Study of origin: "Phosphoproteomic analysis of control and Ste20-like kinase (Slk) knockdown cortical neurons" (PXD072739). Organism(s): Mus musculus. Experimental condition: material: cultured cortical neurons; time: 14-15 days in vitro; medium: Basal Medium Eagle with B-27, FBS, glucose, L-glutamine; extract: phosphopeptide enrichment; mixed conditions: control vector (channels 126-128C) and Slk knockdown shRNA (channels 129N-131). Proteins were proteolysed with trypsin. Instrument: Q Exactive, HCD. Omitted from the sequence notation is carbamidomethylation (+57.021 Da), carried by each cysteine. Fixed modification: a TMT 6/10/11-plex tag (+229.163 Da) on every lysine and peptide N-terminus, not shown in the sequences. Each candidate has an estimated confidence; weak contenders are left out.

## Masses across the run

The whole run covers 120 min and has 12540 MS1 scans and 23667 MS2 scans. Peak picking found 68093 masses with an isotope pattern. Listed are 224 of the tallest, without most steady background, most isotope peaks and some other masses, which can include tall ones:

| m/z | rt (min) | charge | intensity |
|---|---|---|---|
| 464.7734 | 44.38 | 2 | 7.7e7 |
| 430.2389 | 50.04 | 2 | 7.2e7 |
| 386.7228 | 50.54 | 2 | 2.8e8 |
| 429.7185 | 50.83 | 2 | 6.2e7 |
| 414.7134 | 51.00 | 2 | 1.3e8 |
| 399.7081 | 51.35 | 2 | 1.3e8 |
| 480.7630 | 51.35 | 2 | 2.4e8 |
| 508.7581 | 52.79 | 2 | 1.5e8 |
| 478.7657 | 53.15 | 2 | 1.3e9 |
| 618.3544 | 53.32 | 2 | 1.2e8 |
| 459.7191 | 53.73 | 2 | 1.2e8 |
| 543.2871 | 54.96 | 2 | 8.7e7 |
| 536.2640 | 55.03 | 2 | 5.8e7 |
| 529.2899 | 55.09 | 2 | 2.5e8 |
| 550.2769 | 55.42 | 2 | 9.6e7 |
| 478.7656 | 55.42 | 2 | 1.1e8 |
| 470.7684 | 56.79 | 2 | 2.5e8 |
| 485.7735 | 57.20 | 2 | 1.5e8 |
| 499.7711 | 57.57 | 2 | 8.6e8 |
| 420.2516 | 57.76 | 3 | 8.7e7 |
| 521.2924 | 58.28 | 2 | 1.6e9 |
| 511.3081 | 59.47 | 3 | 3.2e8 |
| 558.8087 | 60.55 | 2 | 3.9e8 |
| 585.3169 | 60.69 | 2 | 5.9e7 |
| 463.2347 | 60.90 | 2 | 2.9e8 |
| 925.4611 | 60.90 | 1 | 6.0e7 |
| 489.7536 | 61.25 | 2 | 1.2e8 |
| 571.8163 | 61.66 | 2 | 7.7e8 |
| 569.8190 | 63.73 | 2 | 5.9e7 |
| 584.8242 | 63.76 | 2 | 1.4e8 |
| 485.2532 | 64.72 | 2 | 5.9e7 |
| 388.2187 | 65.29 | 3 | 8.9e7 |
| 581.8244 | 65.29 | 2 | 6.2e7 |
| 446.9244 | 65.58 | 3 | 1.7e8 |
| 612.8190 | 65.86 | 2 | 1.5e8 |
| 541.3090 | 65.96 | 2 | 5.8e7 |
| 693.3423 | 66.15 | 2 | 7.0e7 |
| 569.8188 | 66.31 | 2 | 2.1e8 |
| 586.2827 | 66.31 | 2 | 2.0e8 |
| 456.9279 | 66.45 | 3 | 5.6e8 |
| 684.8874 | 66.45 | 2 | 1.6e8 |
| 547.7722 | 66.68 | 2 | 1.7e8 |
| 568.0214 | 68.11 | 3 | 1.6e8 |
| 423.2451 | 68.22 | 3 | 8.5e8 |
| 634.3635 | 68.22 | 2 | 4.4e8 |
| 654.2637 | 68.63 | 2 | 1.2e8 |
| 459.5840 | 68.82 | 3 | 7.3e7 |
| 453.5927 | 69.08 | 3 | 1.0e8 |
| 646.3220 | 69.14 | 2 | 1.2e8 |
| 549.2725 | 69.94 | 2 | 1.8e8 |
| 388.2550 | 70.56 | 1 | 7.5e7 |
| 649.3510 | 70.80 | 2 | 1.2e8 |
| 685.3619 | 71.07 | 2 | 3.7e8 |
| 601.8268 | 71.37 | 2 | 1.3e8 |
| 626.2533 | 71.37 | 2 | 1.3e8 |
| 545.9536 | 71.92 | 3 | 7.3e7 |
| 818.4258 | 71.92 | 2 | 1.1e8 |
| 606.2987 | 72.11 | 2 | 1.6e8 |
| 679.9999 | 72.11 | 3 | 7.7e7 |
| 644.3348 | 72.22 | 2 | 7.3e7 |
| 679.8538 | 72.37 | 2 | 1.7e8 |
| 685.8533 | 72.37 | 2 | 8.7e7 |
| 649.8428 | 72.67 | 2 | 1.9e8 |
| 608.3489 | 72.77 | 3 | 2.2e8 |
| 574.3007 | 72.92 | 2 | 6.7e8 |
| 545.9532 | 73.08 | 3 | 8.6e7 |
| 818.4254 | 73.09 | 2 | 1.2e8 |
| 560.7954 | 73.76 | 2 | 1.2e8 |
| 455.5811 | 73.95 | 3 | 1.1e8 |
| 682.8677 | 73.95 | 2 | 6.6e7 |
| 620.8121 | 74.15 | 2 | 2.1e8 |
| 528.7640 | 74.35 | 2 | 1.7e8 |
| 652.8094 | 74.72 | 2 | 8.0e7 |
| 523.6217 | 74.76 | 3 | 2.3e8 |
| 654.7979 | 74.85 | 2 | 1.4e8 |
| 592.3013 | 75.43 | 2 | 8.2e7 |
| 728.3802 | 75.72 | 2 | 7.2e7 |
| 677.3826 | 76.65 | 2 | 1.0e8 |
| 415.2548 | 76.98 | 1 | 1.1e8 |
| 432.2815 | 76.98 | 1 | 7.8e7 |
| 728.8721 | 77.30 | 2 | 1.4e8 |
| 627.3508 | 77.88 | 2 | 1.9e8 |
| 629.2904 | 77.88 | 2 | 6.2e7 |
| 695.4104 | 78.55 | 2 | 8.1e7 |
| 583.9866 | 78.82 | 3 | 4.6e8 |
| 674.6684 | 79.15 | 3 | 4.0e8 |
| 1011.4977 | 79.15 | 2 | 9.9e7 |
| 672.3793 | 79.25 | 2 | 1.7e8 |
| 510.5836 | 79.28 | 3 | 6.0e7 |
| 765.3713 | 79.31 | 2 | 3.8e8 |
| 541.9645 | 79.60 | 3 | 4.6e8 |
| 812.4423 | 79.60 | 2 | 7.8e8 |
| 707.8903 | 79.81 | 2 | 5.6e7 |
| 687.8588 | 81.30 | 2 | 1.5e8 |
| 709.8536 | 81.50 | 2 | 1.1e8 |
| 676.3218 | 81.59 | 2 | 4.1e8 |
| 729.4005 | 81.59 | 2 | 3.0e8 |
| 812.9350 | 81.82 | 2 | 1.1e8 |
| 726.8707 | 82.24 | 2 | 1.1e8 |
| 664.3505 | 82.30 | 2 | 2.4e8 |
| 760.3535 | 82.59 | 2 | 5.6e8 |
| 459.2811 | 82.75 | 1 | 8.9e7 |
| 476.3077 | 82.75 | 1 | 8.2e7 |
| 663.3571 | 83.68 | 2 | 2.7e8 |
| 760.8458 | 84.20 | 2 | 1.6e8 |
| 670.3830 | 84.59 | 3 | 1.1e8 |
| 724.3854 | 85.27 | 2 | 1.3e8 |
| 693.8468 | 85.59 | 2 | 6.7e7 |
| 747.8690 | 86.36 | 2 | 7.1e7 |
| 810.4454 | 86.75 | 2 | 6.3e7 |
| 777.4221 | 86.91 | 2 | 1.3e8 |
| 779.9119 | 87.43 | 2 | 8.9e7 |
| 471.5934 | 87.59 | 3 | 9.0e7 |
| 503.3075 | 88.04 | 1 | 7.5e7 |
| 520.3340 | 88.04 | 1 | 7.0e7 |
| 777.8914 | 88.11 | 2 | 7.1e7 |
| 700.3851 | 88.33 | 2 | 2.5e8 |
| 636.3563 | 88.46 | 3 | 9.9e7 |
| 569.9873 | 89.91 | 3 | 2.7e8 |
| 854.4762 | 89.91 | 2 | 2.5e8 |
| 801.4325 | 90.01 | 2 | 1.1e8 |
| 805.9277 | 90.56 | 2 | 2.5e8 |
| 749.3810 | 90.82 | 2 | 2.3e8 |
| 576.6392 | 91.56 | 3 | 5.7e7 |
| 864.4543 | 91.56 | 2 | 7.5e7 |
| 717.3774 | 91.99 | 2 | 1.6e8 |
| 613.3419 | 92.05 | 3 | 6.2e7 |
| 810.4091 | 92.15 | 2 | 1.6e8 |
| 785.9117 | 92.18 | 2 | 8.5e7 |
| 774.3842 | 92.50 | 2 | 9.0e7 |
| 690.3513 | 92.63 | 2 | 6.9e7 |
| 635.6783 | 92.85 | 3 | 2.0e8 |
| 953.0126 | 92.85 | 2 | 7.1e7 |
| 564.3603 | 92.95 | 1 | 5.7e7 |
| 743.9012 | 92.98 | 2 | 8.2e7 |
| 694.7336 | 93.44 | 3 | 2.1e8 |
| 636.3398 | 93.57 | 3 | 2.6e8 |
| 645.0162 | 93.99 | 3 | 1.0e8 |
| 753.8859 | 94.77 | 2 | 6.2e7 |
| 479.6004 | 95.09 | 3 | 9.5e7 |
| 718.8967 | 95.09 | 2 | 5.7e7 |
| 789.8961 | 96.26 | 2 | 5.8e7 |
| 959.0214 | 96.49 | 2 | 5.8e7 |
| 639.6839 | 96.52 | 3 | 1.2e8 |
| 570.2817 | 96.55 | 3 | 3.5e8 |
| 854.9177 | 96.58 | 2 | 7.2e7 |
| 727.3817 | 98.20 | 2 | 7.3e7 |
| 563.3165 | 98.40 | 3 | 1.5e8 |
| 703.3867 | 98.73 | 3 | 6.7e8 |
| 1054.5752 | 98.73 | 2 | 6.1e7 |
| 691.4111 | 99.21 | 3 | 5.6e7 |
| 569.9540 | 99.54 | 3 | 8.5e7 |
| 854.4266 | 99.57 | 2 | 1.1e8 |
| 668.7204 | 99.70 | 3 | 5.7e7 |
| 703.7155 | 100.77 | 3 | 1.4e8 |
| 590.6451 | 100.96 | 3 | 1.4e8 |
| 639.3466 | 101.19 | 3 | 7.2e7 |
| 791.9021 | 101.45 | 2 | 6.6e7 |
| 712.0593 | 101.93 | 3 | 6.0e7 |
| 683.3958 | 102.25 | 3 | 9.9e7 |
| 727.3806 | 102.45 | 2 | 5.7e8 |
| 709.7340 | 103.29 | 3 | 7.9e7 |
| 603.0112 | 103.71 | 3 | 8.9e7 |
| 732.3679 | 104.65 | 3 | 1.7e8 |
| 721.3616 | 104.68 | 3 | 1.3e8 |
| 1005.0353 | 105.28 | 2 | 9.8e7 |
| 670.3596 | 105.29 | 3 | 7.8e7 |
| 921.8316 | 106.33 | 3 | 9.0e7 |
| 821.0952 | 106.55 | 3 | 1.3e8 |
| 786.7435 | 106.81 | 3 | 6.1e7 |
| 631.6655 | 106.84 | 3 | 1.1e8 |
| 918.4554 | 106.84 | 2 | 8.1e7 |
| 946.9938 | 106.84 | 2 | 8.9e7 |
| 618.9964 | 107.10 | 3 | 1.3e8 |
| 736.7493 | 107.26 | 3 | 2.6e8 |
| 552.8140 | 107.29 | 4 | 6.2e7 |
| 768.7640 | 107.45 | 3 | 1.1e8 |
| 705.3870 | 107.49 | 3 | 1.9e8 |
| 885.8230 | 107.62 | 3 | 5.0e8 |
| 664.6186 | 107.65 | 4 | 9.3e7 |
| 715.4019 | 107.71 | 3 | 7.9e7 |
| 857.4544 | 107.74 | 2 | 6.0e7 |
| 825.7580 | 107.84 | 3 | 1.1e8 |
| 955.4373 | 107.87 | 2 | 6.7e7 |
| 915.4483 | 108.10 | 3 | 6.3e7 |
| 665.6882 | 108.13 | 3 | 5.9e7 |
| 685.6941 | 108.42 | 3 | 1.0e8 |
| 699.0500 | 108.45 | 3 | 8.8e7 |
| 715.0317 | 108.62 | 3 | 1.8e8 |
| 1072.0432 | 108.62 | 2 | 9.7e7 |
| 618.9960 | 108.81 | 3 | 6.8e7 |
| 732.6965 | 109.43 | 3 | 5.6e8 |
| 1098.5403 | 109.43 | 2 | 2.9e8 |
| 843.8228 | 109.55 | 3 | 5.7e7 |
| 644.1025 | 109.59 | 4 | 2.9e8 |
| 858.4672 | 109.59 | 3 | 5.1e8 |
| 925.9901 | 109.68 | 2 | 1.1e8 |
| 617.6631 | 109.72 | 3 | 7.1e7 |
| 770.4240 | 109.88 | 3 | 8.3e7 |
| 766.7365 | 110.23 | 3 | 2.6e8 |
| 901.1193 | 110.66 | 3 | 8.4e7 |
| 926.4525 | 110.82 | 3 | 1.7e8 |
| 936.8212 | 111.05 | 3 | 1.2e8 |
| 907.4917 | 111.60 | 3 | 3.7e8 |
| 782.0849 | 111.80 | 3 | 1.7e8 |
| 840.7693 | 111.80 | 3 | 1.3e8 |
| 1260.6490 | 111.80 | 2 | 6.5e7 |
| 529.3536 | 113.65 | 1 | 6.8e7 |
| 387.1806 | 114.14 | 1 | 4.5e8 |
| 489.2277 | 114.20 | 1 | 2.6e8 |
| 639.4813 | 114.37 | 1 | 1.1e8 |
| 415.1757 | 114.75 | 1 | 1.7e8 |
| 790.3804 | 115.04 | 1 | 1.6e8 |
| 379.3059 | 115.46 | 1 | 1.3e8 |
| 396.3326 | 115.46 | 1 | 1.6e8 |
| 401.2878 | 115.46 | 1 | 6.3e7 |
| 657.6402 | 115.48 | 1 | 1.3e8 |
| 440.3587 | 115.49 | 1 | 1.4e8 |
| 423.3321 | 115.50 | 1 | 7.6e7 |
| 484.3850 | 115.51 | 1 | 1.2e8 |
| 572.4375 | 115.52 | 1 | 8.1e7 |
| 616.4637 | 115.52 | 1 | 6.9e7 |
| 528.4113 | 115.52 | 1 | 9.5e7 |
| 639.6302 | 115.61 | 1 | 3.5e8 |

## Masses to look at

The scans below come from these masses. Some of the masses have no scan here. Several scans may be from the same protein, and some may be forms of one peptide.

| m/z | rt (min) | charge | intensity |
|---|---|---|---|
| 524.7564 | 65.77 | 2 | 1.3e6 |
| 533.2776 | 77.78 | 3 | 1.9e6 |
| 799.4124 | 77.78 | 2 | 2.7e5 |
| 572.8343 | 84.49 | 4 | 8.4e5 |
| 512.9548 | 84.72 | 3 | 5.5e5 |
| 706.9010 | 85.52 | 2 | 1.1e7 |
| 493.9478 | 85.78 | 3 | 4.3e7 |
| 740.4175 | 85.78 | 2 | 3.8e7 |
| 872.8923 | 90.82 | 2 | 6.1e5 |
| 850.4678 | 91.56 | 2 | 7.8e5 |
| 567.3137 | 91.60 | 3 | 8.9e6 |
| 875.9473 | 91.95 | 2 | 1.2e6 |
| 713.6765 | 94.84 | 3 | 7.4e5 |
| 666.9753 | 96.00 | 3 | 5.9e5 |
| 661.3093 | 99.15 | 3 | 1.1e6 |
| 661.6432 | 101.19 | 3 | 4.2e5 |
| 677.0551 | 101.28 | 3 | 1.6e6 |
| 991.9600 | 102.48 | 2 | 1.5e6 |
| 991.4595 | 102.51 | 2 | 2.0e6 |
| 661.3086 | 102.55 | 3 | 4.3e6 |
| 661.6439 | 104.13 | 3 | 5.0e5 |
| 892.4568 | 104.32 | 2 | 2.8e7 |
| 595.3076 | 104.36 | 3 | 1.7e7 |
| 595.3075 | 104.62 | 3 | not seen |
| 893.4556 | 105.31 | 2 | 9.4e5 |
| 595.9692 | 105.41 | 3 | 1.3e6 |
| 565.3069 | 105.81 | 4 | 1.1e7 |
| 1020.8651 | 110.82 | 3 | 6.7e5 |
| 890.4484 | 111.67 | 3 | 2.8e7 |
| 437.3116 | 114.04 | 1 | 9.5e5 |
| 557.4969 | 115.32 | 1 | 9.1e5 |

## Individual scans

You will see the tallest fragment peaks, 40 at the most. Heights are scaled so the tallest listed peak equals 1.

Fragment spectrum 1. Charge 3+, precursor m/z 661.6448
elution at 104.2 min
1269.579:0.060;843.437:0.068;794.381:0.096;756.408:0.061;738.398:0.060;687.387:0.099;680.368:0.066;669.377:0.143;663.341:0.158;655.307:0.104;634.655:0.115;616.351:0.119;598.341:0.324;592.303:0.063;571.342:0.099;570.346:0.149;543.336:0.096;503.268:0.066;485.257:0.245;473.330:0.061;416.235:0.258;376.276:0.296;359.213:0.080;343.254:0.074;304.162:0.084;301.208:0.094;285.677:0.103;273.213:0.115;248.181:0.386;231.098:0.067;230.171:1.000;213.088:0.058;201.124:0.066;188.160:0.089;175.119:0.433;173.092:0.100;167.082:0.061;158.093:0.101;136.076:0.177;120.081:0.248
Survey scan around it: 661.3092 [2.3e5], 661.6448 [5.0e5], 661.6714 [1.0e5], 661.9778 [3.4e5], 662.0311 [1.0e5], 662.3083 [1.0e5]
Explained peaks: imm F 120.08 | y1-NH3 158.09 | y1 175.12 | int SL 201.12 | int TE-H2O 213.09 | whole tag 230.17 | int TE 231.10 | a1 273.21 | b1 301.21 | b2 416.24 | b3-H2O 485.26 | b3 503.27 | y4-NH3 592.30 | b4-H2O 598.34 | b4 616.35 | precursor-H2O^3 655.31 | y5-NH3 663.34 | b5-H2O 669.38 | y5 680.37 | b5 687.39 | b6-H3PO4 756.41 | y6-NH3 794.38 | b7-H3PO4 843.44
What it could be:
1. ADSLAS(+79.97)STEMAMFRR via the M+1 peak [45%]
2. ADSLASS(+79.97)TEMAMFRR via the M+1 peak [30%]
3. ADSLASST(+79.97)EMAMFRR via the M+1 peak [15%]
The site of the modification is ambiguous.
Source protein: Leucine-rich repeat-containing protein 7 (Lrrc7, Q80TE7)

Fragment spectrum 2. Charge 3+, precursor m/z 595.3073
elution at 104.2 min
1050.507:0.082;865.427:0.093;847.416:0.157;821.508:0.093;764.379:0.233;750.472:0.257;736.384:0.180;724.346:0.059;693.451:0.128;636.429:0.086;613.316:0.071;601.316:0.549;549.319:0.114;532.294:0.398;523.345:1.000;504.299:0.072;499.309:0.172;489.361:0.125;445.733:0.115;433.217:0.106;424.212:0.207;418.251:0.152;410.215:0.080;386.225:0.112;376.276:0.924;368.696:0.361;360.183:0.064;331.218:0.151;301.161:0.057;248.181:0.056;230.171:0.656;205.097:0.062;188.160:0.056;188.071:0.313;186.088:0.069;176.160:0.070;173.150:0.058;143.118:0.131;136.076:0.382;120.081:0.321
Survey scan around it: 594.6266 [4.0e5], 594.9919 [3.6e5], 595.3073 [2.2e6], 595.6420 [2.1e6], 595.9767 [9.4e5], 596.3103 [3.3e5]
Explained peaks: imm F 120.08 | imm Y 136.08 | int AGG 186.09 | whole tag 230.17 | b1 331.22 | y1 376.28 | b2 418.25 | a3 504.30 | y2 523.35 | b3 532.29 | b4-H3PO4 601.32 | y3 636.43 | y4 693.45 | y5 750.47 | b5-H3PO4 764.38 | y6 821.51 | b6-H3PO4 865.43 | b9-H3PO4 1050.51
What it could be:
1. TSNS(+79.97)YTAGGLFK [98%]
Source protein: FERM domain-containing protein 4A (Frmd4a, Q8BIE6)

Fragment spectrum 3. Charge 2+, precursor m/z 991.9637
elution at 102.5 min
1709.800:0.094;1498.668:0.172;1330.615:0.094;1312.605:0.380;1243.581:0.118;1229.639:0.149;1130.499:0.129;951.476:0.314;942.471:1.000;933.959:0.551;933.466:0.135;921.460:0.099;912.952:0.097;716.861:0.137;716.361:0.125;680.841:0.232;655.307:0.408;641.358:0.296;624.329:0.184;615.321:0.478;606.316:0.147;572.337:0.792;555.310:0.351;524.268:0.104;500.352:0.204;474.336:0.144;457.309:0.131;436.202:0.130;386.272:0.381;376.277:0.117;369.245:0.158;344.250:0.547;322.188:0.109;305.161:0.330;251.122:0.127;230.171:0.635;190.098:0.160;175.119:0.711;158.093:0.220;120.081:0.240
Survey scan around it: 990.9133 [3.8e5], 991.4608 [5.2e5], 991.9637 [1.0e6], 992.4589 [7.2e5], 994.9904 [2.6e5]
Explained peaks: imm F 120.08 | y1-NH3 158.09 | y1 175.12 | whole tag 230.17 | y2-NH3 305.16 | y2 322.19 | b1 386.27 | y3-NH3 436.20 | b2 457.31 | y4 524.27 | b3-NH3 555.31 | b3 572.34 | b10-H3PO4^2 615.32 | b4-H3PO4 641.36 | y5 655.31 | b11-H3PO4^2 680.84 | b12-H3PO4^2 716.36 | b12-H3PO4^2 iso1 716.86 | precursor-H3PO4^2 942.47 | y10 1130.50 | b10-H3PO4 1229.64 | y11 1243.58 | y12-H3PO4 1312.61 | y14-H3PO4 1498.67
What it could be:
1. RADS(+79.97)LASSTEMAMFR via the M+1 peak [98%]
Source protein: Leucine-rich repeat-containing protein 7 (Lrrc7, Q80TE7)

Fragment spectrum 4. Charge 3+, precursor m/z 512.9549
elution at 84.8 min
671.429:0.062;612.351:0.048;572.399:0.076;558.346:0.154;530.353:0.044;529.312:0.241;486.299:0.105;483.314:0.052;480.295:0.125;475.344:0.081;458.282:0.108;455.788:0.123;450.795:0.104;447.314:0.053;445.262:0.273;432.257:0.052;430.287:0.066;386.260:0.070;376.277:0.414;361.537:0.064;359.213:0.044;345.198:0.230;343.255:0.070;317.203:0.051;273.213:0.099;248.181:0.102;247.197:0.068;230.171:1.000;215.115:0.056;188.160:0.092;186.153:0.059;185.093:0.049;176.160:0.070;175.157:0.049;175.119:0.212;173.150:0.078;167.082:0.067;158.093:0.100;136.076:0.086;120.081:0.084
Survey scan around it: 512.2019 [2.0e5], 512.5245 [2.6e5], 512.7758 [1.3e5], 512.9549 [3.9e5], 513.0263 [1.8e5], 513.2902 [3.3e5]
Explained peaks: y1-NH3 158.09 | y1 175.12 | y2-NH3 215.12 | whole tag 230.17 | b1 317.20 | y4 432.26 | b2 445.26 | b6-H3PO4^2 455.79 | precursor-H3PO4^3 480.30 | y5 529.31 | a3 530.35 | b3 558.35 | y6-H3PO4 612.35 | b4 671.43
What it could be:
1. SQILRT(+79.97)PSLGR [99%]
Source protein: FERM domain-containing protein 4A (Frmd4a, Q8BIE6)

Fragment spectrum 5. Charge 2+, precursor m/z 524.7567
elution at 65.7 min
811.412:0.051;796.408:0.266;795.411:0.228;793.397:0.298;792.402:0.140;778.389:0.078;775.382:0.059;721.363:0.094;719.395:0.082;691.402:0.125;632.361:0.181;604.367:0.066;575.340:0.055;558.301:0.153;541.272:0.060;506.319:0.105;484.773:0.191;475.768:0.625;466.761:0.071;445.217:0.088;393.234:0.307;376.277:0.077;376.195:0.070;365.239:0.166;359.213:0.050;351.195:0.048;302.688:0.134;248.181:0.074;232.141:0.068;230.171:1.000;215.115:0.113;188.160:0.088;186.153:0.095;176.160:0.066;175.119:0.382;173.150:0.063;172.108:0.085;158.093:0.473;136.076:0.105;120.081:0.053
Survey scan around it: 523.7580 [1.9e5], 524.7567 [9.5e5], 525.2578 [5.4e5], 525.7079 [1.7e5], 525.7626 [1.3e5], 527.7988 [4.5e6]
Explained peaks: imm Y 136.08 | y1-NH3 158.09 | y1 175.12 | y2-NH3 215.12 | whole tag 230.17 | y2 232.14 | a1 365.24 | y4 376.20 | b1 393.23 | y5-H3PO4 445.22 | precursor-H3PO4^2 475.77 | b2 506.32 | y6-H3PO4 558.30 | b3-H3PO4 575.34 | b4-H3PO4 632.36 | b5-H3PO4 719.40
What it could be:
1. YLS(+79.97)GSGR [98%]
Source protein: Brefeldin A-inhibited guanine nucleotide-exchange protein 2 (Arfgef2, A2A5R2)

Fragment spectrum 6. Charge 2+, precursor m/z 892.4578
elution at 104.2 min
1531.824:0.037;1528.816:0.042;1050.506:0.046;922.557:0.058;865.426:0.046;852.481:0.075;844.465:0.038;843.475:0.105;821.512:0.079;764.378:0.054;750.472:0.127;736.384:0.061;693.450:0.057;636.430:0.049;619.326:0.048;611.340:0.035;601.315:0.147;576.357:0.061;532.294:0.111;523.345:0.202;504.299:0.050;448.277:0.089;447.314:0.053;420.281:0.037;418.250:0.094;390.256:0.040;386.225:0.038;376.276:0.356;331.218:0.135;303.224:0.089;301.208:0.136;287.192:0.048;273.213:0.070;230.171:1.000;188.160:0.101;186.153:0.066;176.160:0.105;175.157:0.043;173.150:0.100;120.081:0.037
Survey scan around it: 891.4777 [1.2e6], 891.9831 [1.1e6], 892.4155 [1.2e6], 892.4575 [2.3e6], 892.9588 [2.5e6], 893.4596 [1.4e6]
Same neutral mass as scan 2, at another charge and at about the same time. Recurring here: that scan's b2, b3, y1, y2, y3, y4, y5 and y6.
Explained peaks: imm F 120.08 | whole tag 230.17 | a1 303.22 | b1 331.22 | y1 376.28 | a2 390.26 | b2 418.25 | a3 504.30 | y2 523.35 | b3 532.29 | b4-H3PO4 601.32 | y3 636.43 | y4 693.45 | y5 750.47 | b5-H3PO4 764.38 | y6 821.51 | precursor-H3PO4^2 843.48 | b6-H3PO4 865.43 | y7 922.56 | b9-H3PO4 1050.51
What it could be:
1. TSNS(+79.97)YTAGGLFK [85%]
2. TSNSYT(+79.97)AGGLFK [15%]
The site of the modification is ambiguous.
Source protein: FERM domain-containing protein 4A (Frmd4a, Q8BIE6)

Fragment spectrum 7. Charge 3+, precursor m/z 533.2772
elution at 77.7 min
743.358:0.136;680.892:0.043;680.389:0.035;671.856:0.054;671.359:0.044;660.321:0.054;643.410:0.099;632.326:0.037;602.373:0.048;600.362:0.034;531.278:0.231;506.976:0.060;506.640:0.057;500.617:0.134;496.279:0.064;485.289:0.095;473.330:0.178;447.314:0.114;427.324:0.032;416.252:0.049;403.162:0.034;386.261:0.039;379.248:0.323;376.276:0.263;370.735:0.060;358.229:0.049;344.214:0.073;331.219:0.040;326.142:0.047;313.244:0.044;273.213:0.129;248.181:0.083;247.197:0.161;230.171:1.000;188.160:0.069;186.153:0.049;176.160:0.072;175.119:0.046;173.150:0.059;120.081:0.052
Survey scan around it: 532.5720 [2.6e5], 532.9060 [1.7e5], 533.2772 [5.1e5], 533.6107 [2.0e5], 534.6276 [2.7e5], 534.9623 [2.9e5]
Explained peaks: whole tag 230.17 | y5-NH3^2 370.74 | y1 376.28 | y5^2 379.25 | b1 416.25 | y2 447.31 | y7-H3PO4^2 485.29 | precursor-H3PO4^3 500.62 | b2 531.28 | a3 632.33 | y4-NH3 643.41 | b3 660.32 | b4-H3PO4 743.36
What it could be:
1. WDET(+79.97)PGRAK [99%]
Source protein: Splicing factor 3B subunit 1 (Sf3b1, Q99NB9)

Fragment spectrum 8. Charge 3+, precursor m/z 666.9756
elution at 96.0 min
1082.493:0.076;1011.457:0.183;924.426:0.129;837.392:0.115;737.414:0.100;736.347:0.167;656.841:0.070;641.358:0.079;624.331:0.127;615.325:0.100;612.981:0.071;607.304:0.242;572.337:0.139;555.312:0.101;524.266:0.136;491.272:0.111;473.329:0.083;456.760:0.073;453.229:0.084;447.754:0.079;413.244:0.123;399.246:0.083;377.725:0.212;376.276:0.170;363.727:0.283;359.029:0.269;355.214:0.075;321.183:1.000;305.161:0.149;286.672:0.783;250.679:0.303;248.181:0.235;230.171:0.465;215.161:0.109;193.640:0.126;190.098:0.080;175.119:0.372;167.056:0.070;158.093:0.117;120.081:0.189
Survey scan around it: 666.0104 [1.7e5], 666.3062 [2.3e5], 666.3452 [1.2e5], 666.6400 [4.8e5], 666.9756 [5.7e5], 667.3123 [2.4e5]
Explained peaks: imm F 120.08 | y1-NH3 158.09 | y1 175.12 | b1^2 193.64 | whole tag 230.17 | b3^2 286.67 | y2-NH3 305.16 | b4-H3PO4^2 321.18 | b5-H3PO4^2 377.73 | b6-H3PO4^2 413.24 | y3 453.23 | b7-H3PO4^2 456.76 | y4 524.27 | b3-NH3 555.31 | b3 572.34 | y5-CH4SO 607.30 | b10-H3PO4^2 615.33 | b4-H3PO4 641.36 | y6-CH4SO 736.35 | y7-CH4SO 837.39 | y8-CH4SO 924.43 | y9-CH4SO 1011.46 | y10-CH4SO 1082.49
What it could be:
1. RADS(+79.97)LASSTEM(+15.99)AMFR via the M+1 peak [85%]
Source protein: Leucine-rich repeat-containing protein 7 (Lrrc7, Q80TE7)

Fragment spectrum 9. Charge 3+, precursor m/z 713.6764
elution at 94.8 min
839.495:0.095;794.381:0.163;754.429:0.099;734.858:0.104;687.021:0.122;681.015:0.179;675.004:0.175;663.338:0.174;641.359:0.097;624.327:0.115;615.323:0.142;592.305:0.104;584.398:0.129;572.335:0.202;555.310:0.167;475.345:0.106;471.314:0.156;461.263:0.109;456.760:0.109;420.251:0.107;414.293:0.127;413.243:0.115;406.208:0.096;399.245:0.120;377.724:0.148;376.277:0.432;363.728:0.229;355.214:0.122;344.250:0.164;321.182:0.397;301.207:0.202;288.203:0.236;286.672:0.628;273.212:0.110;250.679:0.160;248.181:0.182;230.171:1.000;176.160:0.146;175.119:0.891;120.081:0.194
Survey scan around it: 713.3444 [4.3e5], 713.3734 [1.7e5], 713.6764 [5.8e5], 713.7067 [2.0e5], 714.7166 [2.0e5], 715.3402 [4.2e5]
Explained peaks: imm F 120.08 | y1 175.12 | whole tag 230.17 | b3^2 286.67 | b4-H3PO4^2 321.18 | b5-H3PO4^2 377.72 | y6^2 406.21 | b6-H3PO4^2 413.24 | b7-H3PO4^2 456.76 | y3-NH3 461.26 | b3-NH3 555.31 | b3 572.34 | y4-NH3 592.31 | b10-H3PO4^2 615.32 | b4-H3PO4 641.36 | y5-NH3 663.34 | y13-H3PO4^2 734.86 | b5-H3PO4 754.43 | y6-NH3 794.38
What it could be:
1. RADS(+79.97)LASSTEMAMFRR via the M+1 peak [85%]
Source protein: Leucine-rich repeat-containing protein 7 (Lrrc7, Q80TE7)

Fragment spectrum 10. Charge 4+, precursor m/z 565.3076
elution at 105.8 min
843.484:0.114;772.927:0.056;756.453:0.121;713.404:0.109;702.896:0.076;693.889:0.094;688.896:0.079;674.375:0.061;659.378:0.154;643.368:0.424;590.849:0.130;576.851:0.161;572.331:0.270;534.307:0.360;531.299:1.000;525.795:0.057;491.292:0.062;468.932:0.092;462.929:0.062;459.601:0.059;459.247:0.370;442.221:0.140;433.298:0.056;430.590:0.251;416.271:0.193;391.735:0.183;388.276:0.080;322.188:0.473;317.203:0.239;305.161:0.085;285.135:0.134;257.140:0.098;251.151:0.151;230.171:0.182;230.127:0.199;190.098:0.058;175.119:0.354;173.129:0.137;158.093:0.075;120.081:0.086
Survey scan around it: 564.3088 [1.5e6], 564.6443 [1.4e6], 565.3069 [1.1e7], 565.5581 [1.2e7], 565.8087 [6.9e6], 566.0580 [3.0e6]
Explained peaks: imm F 120.08 | y1-NH3 158.09 | y1 175.12 | y3^2 230.13 | whole tag 230.17 | int LH 251.15 | int HF-CO 257.14 | int HF 285.14 | y2-NH3 305.16 | b1 317.20 | y2 322.19 | a2 388.28 | b2 416.27 | y3-NH3 442.22 | y3 459.25 | b3 531.30 | b8-H3PO4^2 534.31 | y4 572.33 | b9-H3PO4^2 590.85 | y5 643.37 | b10-H3PO4^2 659.38 | b11-H3PO4^2 702.90 | b5-H3PO4 713.40 | y6 756.45 | y7 843.48
What it could be:
1. SVDIS(+79.97)PTRLHSLALHFR [85%]
2. SVDISPT(+79.97)RLHSLALHFR [15%]
The site of the modification is ambiguous.
Source protein: FERM domain-containing protein 4A (Frmd4a, Q8BIE6)

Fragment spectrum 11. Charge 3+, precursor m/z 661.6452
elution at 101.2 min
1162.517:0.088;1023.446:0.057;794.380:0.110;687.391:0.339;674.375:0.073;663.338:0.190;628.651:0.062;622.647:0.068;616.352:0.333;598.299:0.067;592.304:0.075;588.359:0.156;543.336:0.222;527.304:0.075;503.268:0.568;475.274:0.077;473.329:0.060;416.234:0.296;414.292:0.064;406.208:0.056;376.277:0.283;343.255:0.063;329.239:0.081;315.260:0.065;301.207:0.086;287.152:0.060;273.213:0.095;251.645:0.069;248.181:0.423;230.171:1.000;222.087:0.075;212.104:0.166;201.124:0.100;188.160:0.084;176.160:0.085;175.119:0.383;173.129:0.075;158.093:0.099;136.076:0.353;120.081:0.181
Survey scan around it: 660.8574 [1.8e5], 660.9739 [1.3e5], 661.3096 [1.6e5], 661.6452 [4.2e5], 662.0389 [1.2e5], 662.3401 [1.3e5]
Explained peaks: imm F 120.08 | y1-NH3 158.09 | int SL-CO 173.13 | y1 175.12 | int SL 201.12 | whole tag 230.17 | a1 273.21 | b1 301.21 | y6^2 406.21 | b2 416.23 | a3 475.27 | b3 503.27 | a4 588.36 | y4-NH3 592.30 | b4 616.35 | precursor-H3PO4^3 628.65 | y5-NH3 663.34 | b5 687.39 | y6-NH3 794.38
What it could be:
1. ADSLASS(+79.97)TEMAMFRR via the M+1 peak [40%]
2. ADSLAS(+79.97)STEMAMFRR via the M+1 peak [35%]
3. ADSLASST(+79.97)EMAMFRR via the M+1 peak [20%]
The site of the modification is ambiguous.
Source protein: Leucine-rich repeat-containing protein 7 (Lrrc7, Q80TE7)

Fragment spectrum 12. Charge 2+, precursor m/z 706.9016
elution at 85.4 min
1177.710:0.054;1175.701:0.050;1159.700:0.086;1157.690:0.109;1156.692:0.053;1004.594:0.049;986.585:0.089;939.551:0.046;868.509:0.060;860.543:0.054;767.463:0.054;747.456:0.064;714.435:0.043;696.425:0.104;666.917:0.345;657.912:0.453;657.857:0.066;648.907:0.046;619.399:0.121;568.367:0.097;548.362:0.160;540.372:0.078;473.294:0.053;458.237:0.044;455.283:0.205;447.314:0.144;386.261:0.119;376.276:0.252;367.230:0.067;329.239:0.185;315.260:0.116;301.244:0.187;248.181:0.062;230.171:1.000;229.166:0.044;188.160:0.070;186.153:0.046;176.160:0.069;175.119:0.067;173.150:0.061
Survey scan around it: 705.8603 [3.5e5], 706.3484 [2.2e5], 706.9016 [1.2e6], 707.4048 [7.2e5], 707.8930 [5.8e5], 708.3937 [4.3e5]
Explained peaks: whole tag 230.17 | a1 301.24 | b1 329.24 | y1 376.28 | b2 386.26 | y2 447.31 | b3-H3PO4 455.28 | y3 548.36 | b4-H3PO4 568.37 | y4 619.40 | precursor-H3PO4^2 657.91 | b5-H3PO4 696.43 | y5 747.46 | b6-H3PO4 767.46 | y6 860.54 | b7-H3PO4 868.51 | b8-H3PO4 939.55 | y8-H3PO4 986.59
What it could be:
1. VGS(+79.97)LQATAK [99%]
Source protein: Leucine-rich repeat-containing protein 7 (Lrrc7, Q80TE7)

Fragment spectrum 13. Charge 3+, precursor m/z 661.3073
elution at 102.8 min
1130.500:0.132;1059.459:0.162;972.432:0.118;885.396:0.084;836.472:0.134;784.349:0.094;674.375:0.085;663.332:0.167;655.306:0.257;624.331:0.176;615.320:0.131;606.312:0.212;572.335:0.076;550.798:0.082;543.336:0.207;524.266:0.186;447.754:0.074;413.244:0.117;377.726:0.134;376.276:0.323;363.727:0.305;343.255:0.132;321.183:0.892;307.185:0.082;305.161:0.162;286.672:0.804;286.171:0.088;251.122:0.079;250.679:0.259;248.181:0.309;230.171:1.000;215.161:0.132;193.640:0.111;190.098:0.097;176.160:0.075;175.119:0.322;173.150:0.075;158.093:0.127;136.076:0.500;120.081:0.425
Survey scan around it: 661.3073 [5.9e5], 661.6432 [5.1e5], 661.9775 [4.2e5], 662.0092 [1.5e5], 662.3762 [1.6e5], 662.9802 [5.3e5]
Explained peaks: imm F 120.08 | y1-NH3 158.09 | y1 175.12 | b1^2 193.64 | whole tag 230.17 | b3^2 286.67 | y2-NH3 305.16 | b4-H3PO4^2 321.18 | b5-H3PO4^2 377.73 | b6-H3PO4^2 413.24 | y4 524.27 | b9-H3PO4^2 550.80 | b3 572.34 | b10-H3PO4^2 615.32 | y5 655.31 | y6 784.35 | y7 885.40 | y8 972.43 | y9 1059.46 | y10 1130.50
What it could be:
1. RADS(+79.97)LASSTEMAMFR [99%]
Source protein: Leucine-rich repeat-containing protein 7 (Lrrc7, Q80TE7)

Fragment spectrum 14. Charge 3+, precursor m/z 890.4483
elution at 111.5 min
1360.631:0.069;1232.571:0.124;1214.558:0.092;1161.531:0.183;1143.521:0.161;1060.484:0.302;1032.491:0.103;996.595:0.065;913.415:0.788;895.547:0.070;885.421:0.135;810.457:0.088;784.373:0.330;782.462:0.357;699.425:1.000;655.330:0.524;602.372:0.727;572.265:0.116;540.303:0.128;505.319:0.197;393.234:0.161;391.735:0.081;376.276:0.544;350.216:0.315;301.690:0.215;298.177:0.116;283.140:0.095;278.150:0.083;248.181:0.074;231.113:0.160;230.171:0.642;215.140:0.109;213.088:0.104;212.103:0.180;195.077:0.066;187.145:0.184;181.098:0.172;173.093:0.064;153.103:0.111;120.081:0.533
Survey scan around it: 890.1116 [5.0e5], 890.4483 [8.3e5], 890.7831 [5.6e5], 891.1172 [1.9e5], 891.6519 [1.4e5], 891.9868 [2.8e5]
Explained peaks: none
What it could be: unknown

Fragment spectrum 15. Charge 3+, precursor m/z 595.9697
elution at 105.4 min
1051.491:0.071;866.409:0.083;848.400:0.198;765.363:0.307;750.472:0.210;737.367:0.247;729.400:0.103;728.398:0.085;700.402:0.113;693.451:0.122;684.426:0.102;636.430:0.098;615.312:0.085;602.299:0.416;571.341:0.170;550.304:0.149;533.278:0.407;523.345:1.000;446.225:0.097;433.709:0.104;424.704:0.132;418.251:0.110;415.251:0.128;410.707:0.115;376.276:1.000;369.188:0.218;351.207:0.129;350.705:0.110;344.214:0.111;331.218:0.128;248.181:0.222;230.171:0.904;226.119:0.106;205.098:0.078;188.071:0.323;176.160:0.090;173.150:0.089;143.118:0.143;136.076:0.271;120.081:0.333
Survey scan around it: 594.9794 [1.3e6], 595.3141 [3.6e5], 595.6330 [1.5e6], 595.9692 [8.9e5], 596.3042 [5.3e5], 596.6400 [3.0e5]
Explained peaks: imm F 120.08 | imm Y 136.08 | whole tag 230.17 | b1 331.22 | y1 376.28 | b2 418.25 | y2 523.35 | b3 533.28 | b4-H2O 602.30 | y3 636.43 | y4 693.45 | y5 750.47
What it could be:
1. TSN(+0.98)SY(+79.97)TAGGLFK via the M+1 peak [75%]
Source protein: FERM domain-containing protein 4A (Frmd4a, Q8BIE6), if the peptide is right

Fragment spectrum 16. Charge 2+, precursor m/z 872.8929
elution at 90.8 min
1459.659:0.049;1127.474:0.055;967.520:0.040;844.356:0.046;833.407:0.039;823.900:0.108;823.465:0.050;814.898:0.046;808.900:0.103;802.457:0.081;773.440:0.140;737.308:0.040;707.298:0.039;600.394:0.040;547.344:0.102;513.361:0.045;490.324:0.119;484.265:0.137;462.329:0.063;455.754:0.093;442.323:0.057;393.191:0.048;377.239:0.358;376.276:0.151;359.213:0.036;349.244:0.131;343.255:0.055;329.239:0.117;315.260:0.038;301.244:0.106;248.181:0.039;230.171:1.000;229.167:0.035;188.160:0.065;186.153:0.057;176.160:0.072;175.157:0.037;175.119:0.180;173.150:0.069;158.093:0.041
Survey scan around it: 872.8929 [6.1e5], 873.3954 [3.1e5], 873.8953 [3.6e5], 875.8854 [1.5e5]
Explained peaks: y1-NH3 158.09 | y1 175.12 | whole tag 230.17 | a1 349.24 | b1 377.24 | y3 393.19 | b6^2 455.75 | a2 462.33 | b7^2 484.27 | b2 490.32 | b3 547.34 | y7-H3PO4 737.31 | b5 773.44 | precursor-H3PO4^2 823.90 | b7 967.52
What it could be:
1. FLGPEHGMSS(+79.97)MSR [60%]
2. FLGPEHGMS(+79.97)SMSR [35%]
3. FLGPEHGMSSMS(+79.97)R [5%]
The site of the modification is ambiguous.
Source protein: Leucine-rich repeat-containing protein 7 (Lrrc7, Q80TE7)

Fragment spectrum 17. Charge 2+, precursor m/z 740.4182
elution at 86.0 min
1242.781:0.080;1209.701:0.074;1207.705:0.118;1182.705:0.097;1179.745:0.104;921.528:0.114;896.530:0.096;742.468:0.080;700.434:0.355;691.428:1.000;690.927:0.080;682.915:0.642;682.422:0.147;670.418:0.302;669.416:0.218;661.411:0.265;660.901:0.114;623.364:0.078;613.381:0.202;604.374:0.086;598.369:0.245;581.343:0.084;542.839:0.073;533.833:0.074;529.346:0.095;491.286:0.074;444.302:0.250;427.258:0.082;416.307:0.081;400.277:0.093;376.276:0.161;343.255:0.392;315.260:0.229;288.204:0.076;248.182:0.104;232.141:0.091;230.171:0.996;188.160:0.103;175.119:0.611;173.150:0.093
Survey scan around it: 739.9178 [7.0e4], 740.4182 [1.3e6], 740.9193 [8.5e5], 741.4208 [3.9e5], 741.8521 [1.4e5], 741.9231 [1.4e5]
Explained peaks: y1 175.12 | whole tag 230.17 | y2 288.20 | a1 315.26 | b1 343.26 | a2 416.31 | b6-H3PO4^2 427.26 | b2 444.30 | b7-H3PO4^2 491.29 | y4 529.35 | y5-H3PO4 598.37 | b9-H3PO4^2 604.37 | precursor-H3PO4^2 691.43
What it could be:
1. LTPSRS(+79.97)QILR [90%]
2. LTPS(+79.97)RSQILR [10%]
The site of the modification is ambiguous.
Source protein: FERM domain-containing protein 4A (Frmd4a, Q8BIE6)

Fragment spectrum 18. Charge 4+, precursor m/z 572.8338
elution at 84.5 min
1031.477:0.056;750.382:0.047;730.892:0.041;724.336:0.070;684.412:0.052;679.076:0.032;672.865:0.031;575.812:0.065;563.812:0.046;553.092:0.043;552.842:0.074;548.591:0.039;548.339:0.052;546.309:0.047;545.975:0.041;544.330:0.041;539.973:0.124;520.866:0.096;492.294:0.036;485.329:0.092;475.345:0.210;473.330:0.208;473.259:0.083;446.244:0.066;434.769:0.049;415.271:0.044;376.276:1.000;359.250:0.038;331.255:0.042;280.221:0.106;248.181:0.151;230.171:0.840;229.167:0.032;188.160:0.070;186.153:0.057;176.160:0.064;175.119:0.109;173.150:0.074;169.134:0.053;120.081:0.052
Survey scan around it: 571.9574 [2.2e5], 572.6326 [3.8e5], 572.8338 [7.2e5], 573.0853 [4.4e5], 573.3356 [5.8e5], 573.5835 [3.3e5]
Explained peaks: whole tag 230.17 | y1-NH3 359.25 | y1 376.28 | b2 446.24 | y2 473.33 | y5^2 520.87 | precursor-H3PO4^4 548.34 | precursor-H3PO4^4 iso1 548.59 | b6-H3PO4^2 575.81 | b4 724.34
What it could be:
1. TDYDKS(+79.97)PLKPK [99%]
Source protein: FERM domain-containing protein 4A (Frmd4a, Q8BIE6)

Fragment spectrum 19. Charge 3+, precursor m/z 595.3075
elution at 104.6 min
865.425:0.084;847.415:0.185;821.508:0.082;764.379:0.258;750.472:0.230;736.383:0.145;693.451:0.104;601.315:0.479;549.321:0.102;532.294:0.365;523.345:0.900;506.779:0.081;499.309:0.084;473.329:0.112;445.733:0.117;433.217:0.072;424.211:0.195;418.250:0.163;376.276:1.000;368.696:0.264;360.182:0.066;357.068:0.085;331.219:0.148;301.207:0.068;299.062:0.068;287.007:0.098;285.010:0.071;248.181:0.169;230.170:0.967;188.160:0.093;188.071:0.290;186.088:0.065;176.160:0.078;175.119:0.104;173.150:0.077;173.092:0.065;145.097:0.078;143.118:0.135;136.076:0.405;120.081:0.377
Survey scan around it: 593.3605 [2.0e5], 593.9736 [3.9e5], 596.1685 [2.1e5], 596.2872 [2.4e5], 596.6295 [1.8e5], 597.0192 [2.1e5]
Same neutral mass as scan 6, at another charge and at about the same time. The peaks in common include that scan's b1, b2, b3, y1, y2, y4, y5 and y6.
Explained peaks: imm F 120.08 | imm Y 136.08 | int TA-CO 145.10 | int TA 173.09 | int AGG 186.09 | whole tag 230.17 | b1 331.22 | y1 376.28 | b2 418.25 | y2 523.35 | b3 532.29 | b4-H3PO4 601.32 | y4 693.45 | y5 750.47 | b5-H3PO4 764.38 | y6 821.51 | b6-H3PO4 865.43
What it could be:
1. TSNS(+79.97)YTAGGLFK [95%]
2. TSNSYT(+79.97)AGGLFK [5%]
The site of the modification is ambiguous.
Source protein: FERM domain-containing protein 4A (Frmd4a, Q8BIE6)

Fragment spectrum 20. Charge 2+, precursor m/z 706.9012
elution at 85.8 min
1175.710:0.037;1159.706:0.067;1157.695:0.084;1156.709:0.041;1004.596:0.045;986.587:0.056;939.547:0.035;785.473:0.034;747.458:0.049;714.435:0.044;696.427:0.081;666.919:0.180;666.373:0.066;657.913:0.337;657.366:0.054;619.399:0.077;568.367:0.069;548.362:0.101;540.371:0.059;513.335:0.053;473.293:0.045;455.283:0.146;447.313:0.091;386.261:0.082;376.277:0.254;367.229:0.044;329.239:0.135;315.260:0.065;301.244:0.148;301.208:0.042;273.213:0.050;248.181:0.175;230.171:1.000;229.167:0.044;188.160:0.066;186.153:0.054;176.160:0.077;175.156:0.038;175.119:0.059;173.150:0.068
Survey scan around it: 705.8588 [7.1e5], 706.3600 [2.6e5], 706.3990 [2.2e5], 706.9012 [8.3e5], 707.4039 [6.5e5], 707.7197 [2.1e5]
The same precursor as scan 12 and at about the same time. Recurring here: that scan's b1, b2, y1, y2, y3, y4 and y5.
Explained peaks: whole tag 230.17 | a1 301.24 | b1 329.24 | y1 376.28 | b2 386.26 | y2 447.31 | b3-H3PO4 455.28 | y3 548.36 | b4-H3PO4 568.37 | y4 619.40 | precursor-H3PO4^2 657.91 | b5-H3PO4 696.43 | y5 747.46 | b8-H3PO4 939.55 | y8-H3PO4 986.59
What it could be:
1. VGS(+79.97)LQATAK [99%]
Source protein: Leucine-rich repeat-containing protein 7 (Lrrc7, Q80TE7)

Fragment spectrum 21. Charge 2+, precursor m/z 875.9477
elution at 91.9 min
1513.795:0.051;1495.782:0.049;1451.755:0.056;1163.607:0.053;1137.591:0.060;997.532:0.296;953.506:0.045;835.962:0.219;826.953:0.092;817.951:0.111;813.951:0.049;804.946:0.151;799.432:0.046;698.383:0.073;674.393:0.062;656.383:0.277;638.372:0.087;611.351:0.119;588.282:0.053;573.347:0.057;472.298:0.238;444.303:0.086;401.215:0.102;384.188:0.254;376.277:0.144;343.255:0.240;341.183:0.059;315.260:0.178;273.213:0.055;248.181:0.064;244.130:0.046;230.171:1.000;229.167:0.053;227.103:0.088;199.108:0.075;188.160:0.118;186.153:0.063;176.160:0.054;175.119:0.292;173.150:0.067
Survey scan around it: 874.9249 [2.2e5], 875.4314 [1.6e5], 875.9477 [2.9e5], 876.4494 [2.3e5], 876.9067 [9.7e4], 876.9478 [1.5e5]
Explained peaks: y1 175.12 | int PT 199.11 | int PE 227.10 | whole tag 230.17 | a1 315.26 | y6-NH3^2 341.18 | b1 343.26 | y3-NH3 384.19 | y3 401.22 | a2 444.30 | b2 472.30 | b3 573.35 | y5 611.35 | b4-H3PO4 656.38 | y6 698.38 | y7 799.43 | precursor-H3PO4^2 826.95 | y9 997.53
What it could be:
1. LETT(+79.97)PTTSPLPER [90%]
2. LETTPT(+79.97)TSPLPER [5%]
The site of the modification is ambiguous.
Source protein: Leucine-rich repeat-containing protein 7 (Lrrc7, Q80TE7)

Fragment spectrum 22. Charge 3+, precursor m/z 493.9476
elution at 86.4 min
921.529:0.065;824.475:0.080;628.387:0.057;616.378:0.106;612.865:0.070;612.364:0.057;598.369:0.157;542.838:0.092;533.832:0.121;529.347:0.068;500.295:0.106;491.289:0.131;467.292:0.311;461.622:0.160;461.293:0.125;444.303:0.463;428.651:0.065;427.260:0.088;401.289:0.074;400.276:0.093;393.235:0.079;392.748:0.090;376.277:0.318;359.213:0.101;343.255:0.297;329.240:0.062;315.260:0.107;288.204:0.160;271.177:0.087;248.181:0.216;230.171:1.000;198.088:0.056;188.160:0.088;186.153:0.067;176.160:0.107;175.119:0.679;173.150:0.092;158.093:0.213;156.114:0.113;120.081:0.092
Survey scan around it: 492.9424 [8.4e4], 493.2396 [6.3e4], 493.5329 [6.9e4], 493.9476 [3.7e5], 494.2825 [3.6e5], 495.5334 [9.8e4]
Same neutral mass as scan 17, in a different charge state and at about the same time. The peaks in common include that scan's b1, b2, y1, y2 and y4.
Explained peaks: y1-NH3 158.09 | y1 175.12 | whole tag 230.17 | y2-NH3 271.18 | y2 288.20 | a1 315.26 | b1 343.26 | b5^2 392.75 | y3 401.29 | b6-H3PO4^2 427.26 | b2 444.30 | precursor-H3PO4^3 461.29 | b7-H3PO4^2 491.29 | y4 529.35 | y5-H3PO4 598.37 | b4 628.39
What it could be:
1. LTPSRS(+79.97)QILR [90%]
2. LTPS(+79.97)RSQILR [5%]
The site of the modification is ambiguous.
Source protein: FERM domain-containing protein 4A (Frmd4a, Q8BIE6)

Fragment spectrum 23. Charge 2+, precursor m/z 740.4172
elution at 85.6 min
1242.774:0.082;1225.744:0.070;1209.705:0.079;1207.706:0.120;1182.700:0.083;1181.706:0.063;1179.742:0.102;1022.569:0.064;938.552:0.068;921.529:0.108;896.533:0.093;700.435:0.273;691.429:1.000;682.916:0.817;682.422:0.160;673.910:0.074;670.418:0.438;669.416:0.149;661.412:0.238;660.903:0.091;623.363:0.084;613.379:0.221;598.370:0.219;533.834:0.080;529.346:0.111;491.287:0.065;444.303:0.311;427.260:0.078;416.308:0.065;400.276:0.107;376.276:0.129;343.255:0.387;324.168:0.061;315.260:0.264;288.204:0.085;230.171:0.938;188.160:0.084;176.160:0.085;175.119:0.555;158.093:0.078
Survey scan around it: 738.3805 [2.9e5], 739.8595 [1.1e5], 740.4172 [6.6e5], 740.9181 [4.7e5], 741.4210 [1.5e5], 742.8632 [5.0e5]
Same neutral mass as scan 22, in a different charge state. Shared peaks include scan 22's b1, b2, y1, y2 and y4.
Explained peaks: y1-NH3 158.09 | y1 175.12 | whole tag 230.17 | y2 288.20 | a1 315.26 | b1 343.26 | a2 416.31 | b6-H3PO4^2 427.26 | b2 444.30 | b7-H3PO4^2 491.29 | y4 529.35 | y5-H3PO4 598.37 | precursor-H3PO4^2 691.43 | y8-H3PO4 938.55
What it could be:
1. LTPSRS(+79.97)QILR [90%]
2. LTPS(+79.97)RSQILR [10%]
The site of the modification is ambiguous.
Source protein: FERM domain-containing protein 4A (Frmd4a, Q8BIE6)

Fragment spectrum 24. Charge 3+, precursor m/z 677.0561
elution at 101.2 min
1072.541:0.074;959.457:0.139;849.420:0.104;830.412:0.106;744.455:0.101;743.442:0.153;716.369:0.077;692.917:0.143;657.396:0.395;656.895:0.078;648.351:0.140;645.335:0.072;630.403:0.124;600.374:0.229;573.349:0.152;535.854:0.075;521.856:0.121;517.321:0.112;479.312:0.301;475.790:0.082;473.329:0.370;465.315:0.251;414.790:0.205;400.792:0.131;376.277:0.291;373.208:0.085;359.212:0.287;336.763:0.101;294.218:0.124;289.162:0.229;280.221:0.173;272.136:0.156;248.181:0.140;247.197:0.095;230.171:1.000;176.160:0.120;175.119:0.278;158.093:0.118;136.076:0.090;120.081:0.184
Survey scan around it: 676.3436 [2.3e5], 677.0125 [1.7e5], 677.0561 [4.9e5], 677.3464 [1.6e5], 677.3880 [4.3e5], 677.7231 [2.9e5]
Explained peaks: y1-NH3 158.09 | y1 175.12 | whole tag 230.17 | y2-NH3 272.14 | y2 289.16 | b1^2 294.22 | b3^2 414.79 | b4^2 479.31 | b5^2 535.85 | b6^2 600.37 | y5 645.34 | b7^2 657.40 | b8^2 692.92 | y6 716.37 | y7 830.41 | y8 959.46 | y9 1072.54
What it could be:
1. KLQEIENAINENR [99%]
Source protein: FERM domain-containing protein 4A (Frmd4a, Q8BIE6)

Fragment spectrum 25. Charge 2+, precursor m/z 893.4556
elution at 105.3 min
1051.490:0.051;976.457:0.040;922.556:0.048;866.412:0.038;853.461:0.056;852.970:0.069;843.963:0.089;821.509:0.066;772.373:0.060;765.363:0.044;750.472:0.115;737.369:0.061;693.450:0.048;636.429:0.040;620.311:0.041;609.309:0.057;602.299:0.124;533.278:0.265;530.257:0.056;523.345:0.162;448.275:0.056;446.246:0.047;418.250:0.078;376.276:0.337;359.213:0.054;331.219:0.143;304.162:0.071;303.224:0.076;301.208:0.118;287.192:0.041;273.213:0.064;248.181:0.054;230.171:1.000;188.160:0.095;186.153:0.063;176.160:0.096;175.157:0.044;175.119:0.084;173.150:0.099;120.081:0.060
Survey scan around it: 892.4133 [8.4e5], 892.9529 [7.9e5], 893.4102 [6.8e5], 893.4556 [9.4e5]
Explained peaks: imm F 120.08 | whole tag 230.17 | a1 303.22 | b1 331.22 | y1 376.28 | y2 523.35 | b4-H3PO4 602.30 | y3 636.43 | y4 693.45 | y5 750.47 | b5-H3PO4 765.36 | y6 821.51 | precursor-H3PO4^2 843.96 | b6-H3PO4 866.41 | y7 922.56 | b9-H3PO4 1051.49
What it could be:
1. TS(+79.97)N(+0.98)SYTAGGLFK via the M+1 peak [90%]
Source protein: FERM domain-containing protein 4A (Frmd4a, Q8BIE6)

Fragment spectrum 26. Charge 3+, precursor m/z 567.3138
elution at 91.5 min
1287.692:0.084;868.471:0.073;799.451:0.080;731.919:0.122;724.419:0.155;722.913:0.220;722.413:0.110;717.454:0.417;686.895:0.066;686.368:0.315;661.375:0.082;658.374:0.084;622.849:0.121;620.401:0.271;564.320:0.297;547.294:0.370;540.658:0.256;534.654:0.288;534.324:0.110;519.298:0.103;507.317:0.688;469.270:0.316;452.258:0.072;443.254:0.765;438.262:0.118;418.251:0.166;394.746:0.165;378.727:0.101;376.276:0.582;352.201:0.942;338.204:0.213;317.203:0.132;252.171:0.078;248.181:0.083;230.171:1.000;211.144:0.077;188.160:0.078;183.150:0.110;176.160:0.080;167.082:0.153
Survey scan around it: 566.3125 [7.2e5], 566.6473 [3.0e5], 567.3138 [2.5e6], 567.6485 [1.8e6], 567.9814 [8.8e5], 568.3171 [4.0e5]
Explained peaks: int PL-CO 183.15 | int PL 211.14 | whole tag 230.17 | b1 317.20 | b4^2 352.20 | y1 376.28 | b2 418.25 | b6-H3PO4^2 443.25 | y2 507.32 | a3 519.30 | precursor-H3PO4^3 534.65 | b3 547.29 | y3 620.40 | b4-NH3 686.37 | y4 717.45 | b5-NH3 799.45
What it could be:
1. STERLS(+79.97)PLMK [99%]
Source protein: Leucine-rich repeat-containing protein 7 (Lrrc7, Q80TE7)

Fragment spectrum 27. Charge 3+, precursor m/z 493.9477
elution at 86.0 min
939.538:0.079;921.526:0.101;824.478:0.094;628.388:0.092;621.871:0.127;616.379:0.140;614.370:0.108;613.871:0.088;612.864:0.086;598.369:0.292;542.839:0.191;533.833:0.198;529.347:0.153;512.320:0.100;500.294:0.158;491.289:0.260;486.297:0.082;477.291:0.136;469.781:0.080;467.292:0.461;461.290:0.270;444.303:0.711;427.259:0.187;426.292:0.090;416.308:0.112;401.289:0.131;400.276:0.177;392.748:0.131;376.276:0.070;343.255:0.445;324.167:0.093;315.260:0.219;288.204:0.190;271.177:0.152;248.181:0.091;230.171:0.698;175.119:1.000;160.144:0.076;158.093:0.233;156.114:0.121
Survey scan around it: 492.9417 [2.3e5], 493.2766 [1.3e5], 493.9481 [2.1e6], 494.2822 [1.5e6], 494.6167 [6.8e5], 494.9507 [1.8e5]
The same precursor as scan 22 and at about the same time. Shared peaks include scan 22's b1, b2, b4, b5^2, y1, y2, y3 and y4.
Explained peaks: y1-NH3 158.09 | y1 175.12 | whole tag 230.17 | y2-NH3 271.18 | y2 288.20 | a1 315.26 | b1 343.26 | b5^2 392.75 | y3 401.29 | a2 416.31 | b2-H2O 426.29 | b6-H3PO4^2 427.26 | b2 444.30 | precursor-H3PO4^3 461.29 | y8-H3PO4^2 469.78 | b7-H3PO4^2 491.29 | y4-NH3 512.32 | y4 529.35 | y5-H3PO4 598.37 | b4 628.39
What it could be:
1. LTPSRS(+79.97)QILR [90%]
Source protein: FERM domain-containing protein 4A (Frmd4a, Q8BIE6)

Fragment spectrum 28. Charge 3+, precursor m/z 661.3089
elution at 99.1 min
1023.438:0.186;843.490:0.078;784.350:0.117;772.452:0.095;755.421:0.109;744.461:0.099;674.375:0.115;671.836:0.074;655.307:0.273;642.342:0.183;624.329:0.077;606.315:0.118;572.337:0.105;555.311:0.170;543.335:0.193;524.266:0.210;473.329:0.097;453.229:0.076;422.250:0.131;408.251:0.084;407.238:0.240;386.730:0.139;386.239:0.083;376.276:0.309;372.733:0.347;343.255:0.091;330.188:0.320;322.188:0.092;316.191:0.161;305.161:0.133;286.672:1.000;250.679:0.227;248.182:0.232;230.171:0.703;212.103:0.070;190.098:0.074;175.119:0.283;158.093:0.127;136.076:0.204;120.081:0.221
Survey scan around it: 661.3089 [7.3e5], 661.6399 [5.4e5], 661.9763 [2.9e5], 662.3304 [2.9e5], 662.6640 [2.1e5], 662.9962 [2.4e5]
Explained peaks: imm F 120.08 | y1-NH3 158.09 | y1 175.12 | whole tag 230.17 | b3^2 286.67 | y2-NH3 305.16 | y2 322.19 | b4^2 330.19 | b5^2 386.73 | b6^2 422.25 | y3 453.23 | y4 524.27 | b3-NH3 555.31 | b3 572.34 | b4-NH3 642.34 | y5 655.31 | a5 744.46 | b5-NH3 755.42 | b5 772.45 | y6 784.35 | b6 843.49
What it could be:
1. RADSLASS(+79.97)TEMAMFR [40%]
2. RADSLAS(+79.97)STEMAMFR [35%]
3. RADSLASST(+79.97)EMAMFR [20%]
The site of the modification is ambiguous.
Source protein: Leucine-rich repeat-containing protein 7 (Lrrc7, Q80TE7)

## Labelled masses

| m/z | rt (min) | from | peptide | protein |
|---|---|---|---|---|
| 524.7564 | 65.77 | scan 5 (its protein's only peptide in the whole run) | YLS(+79.97)GSGR | Arfgef2 (rests on one peptide) |
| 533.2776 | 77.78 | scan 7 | WDET(+79.97)PGRAK | Sf3b1 |
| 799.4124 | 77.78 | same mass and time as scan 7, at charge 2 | WDET(+79.97)PGRAK | Sf3b1 |
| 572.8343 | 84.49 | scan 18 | TDYDKS(+79.97)PLKPK | Frmd4a |
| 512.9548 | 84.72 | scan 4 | SQILRT(+79.97)PSLGR | Frmd4a |
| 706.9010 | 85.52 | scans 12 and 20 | VGS(+79.97)LQATAK | Lrrc7 |
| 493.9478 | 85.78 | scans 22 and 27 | LTPSRS(+79.97)QILR | Frmd4a |
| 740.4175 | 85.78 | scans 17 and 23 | LTPSRS(+79.97)QILR (site uncertain) | Frmd4a |
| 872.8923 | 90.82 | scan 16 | FLGPEHGMSS(+79.97)MSR (site uncertain) | Lrrc7 |
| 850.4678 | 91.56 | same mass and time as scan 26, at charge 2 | STERLS(+79.97)PLMK | Lrrc7 |
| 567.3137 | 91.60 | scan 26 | STERLS(+79.97)PLMK | Lrrc7 |
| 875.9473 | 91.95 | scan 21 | LETT(+79.97)PTTSPLPER (site uncertain) | Lrrc7 |
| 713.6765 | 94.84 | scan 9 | RADS(+79.97)LASSTEMAMFRR via the M+1 peak | Lrrc7 |
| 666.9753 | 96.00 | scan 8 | RADS(+79.97)LASSTEM(+15.99)AMFR via the M+1 peak | Lrrc7 |
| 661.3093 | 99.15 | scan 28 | RADSLASS(+79.97)TEMAMFR (site uncertain) | Lrrc7 |
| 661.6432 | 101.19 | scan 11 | ADSLASS(+79.97)TEMAMFRR via the M+1 peak (site uncertain) | Lrrc7 |
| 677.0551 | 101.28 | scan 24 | KLQEIENAINENR | Frmd4a |
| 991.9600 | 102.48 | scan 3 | RADS(+79.97)LASSTEMAMFR via the M+1 peak | Lrrc7 |
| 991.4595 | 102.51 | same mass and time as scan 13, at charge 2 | RADS(+79.97)LASSTEMAMFR | Lrrc7 |
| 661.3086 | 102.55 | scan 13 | RADS(+79.97)LASSTEMAMFR | Lrrc7 |
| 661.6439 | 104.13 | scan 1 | ADSLAS(+79.97)STEMAMFRR via the M+1 peak (site uncertain) | Lrrc7 |
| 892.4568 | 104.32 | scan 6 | TSNS(+79.97)YTAGGLFK (site uncertain) | Frmd4a |
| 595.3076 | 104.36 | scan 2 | TSNS(+79.97)YTAGGLFK | Frmd4a |
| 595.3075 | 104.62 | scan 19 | TSNS(+79.97)YTAGGLFK (site uncertain) | Frmd4a |
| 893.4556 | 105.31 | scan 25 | TS(+79.97)N(+0.98)SYTAGGLFK via the M+1 peak | Frmd4a |
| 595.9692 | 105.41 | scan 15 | TSN(+0.98)SY(+79.97)TAGGLFK via the M+1 peak (uncertain) | Frmd4a, if the peptide is right |
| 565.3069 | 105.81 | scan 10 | SVDIS(+79.97)PTRLHSLALHFR (site uncertain) | Frmd4a |
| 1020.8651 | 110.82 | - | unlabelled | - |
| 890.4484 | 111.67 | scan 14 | unlabelled | - |
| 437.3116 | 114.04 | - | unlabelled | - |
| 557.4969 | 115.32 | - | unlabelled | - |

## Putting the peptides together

- Scans 1, 3, 8, 9, 11, 12, 13, 16, 20, 21, 26 and 28: 7 peptides of Leucine-rich repeat-containing protein 7 (Lrrc7, Q80TE7). These scans cover residues 706-714, 862-874, 928-937, 984-996 and 1115-1130 of its 1490 residues.
- Scans 2, 4, 6, 10, 17, 18, 19, 22, 23, 24, 25 and 27: 6 peptides of FERM domain-containing protein 4A (Frmd4a, Q8BIE6). These scans cover residues 491-503, 585-595, 675-691, 851-862 and 877-892 of its 1020 residues. Scan 15 may belong here too.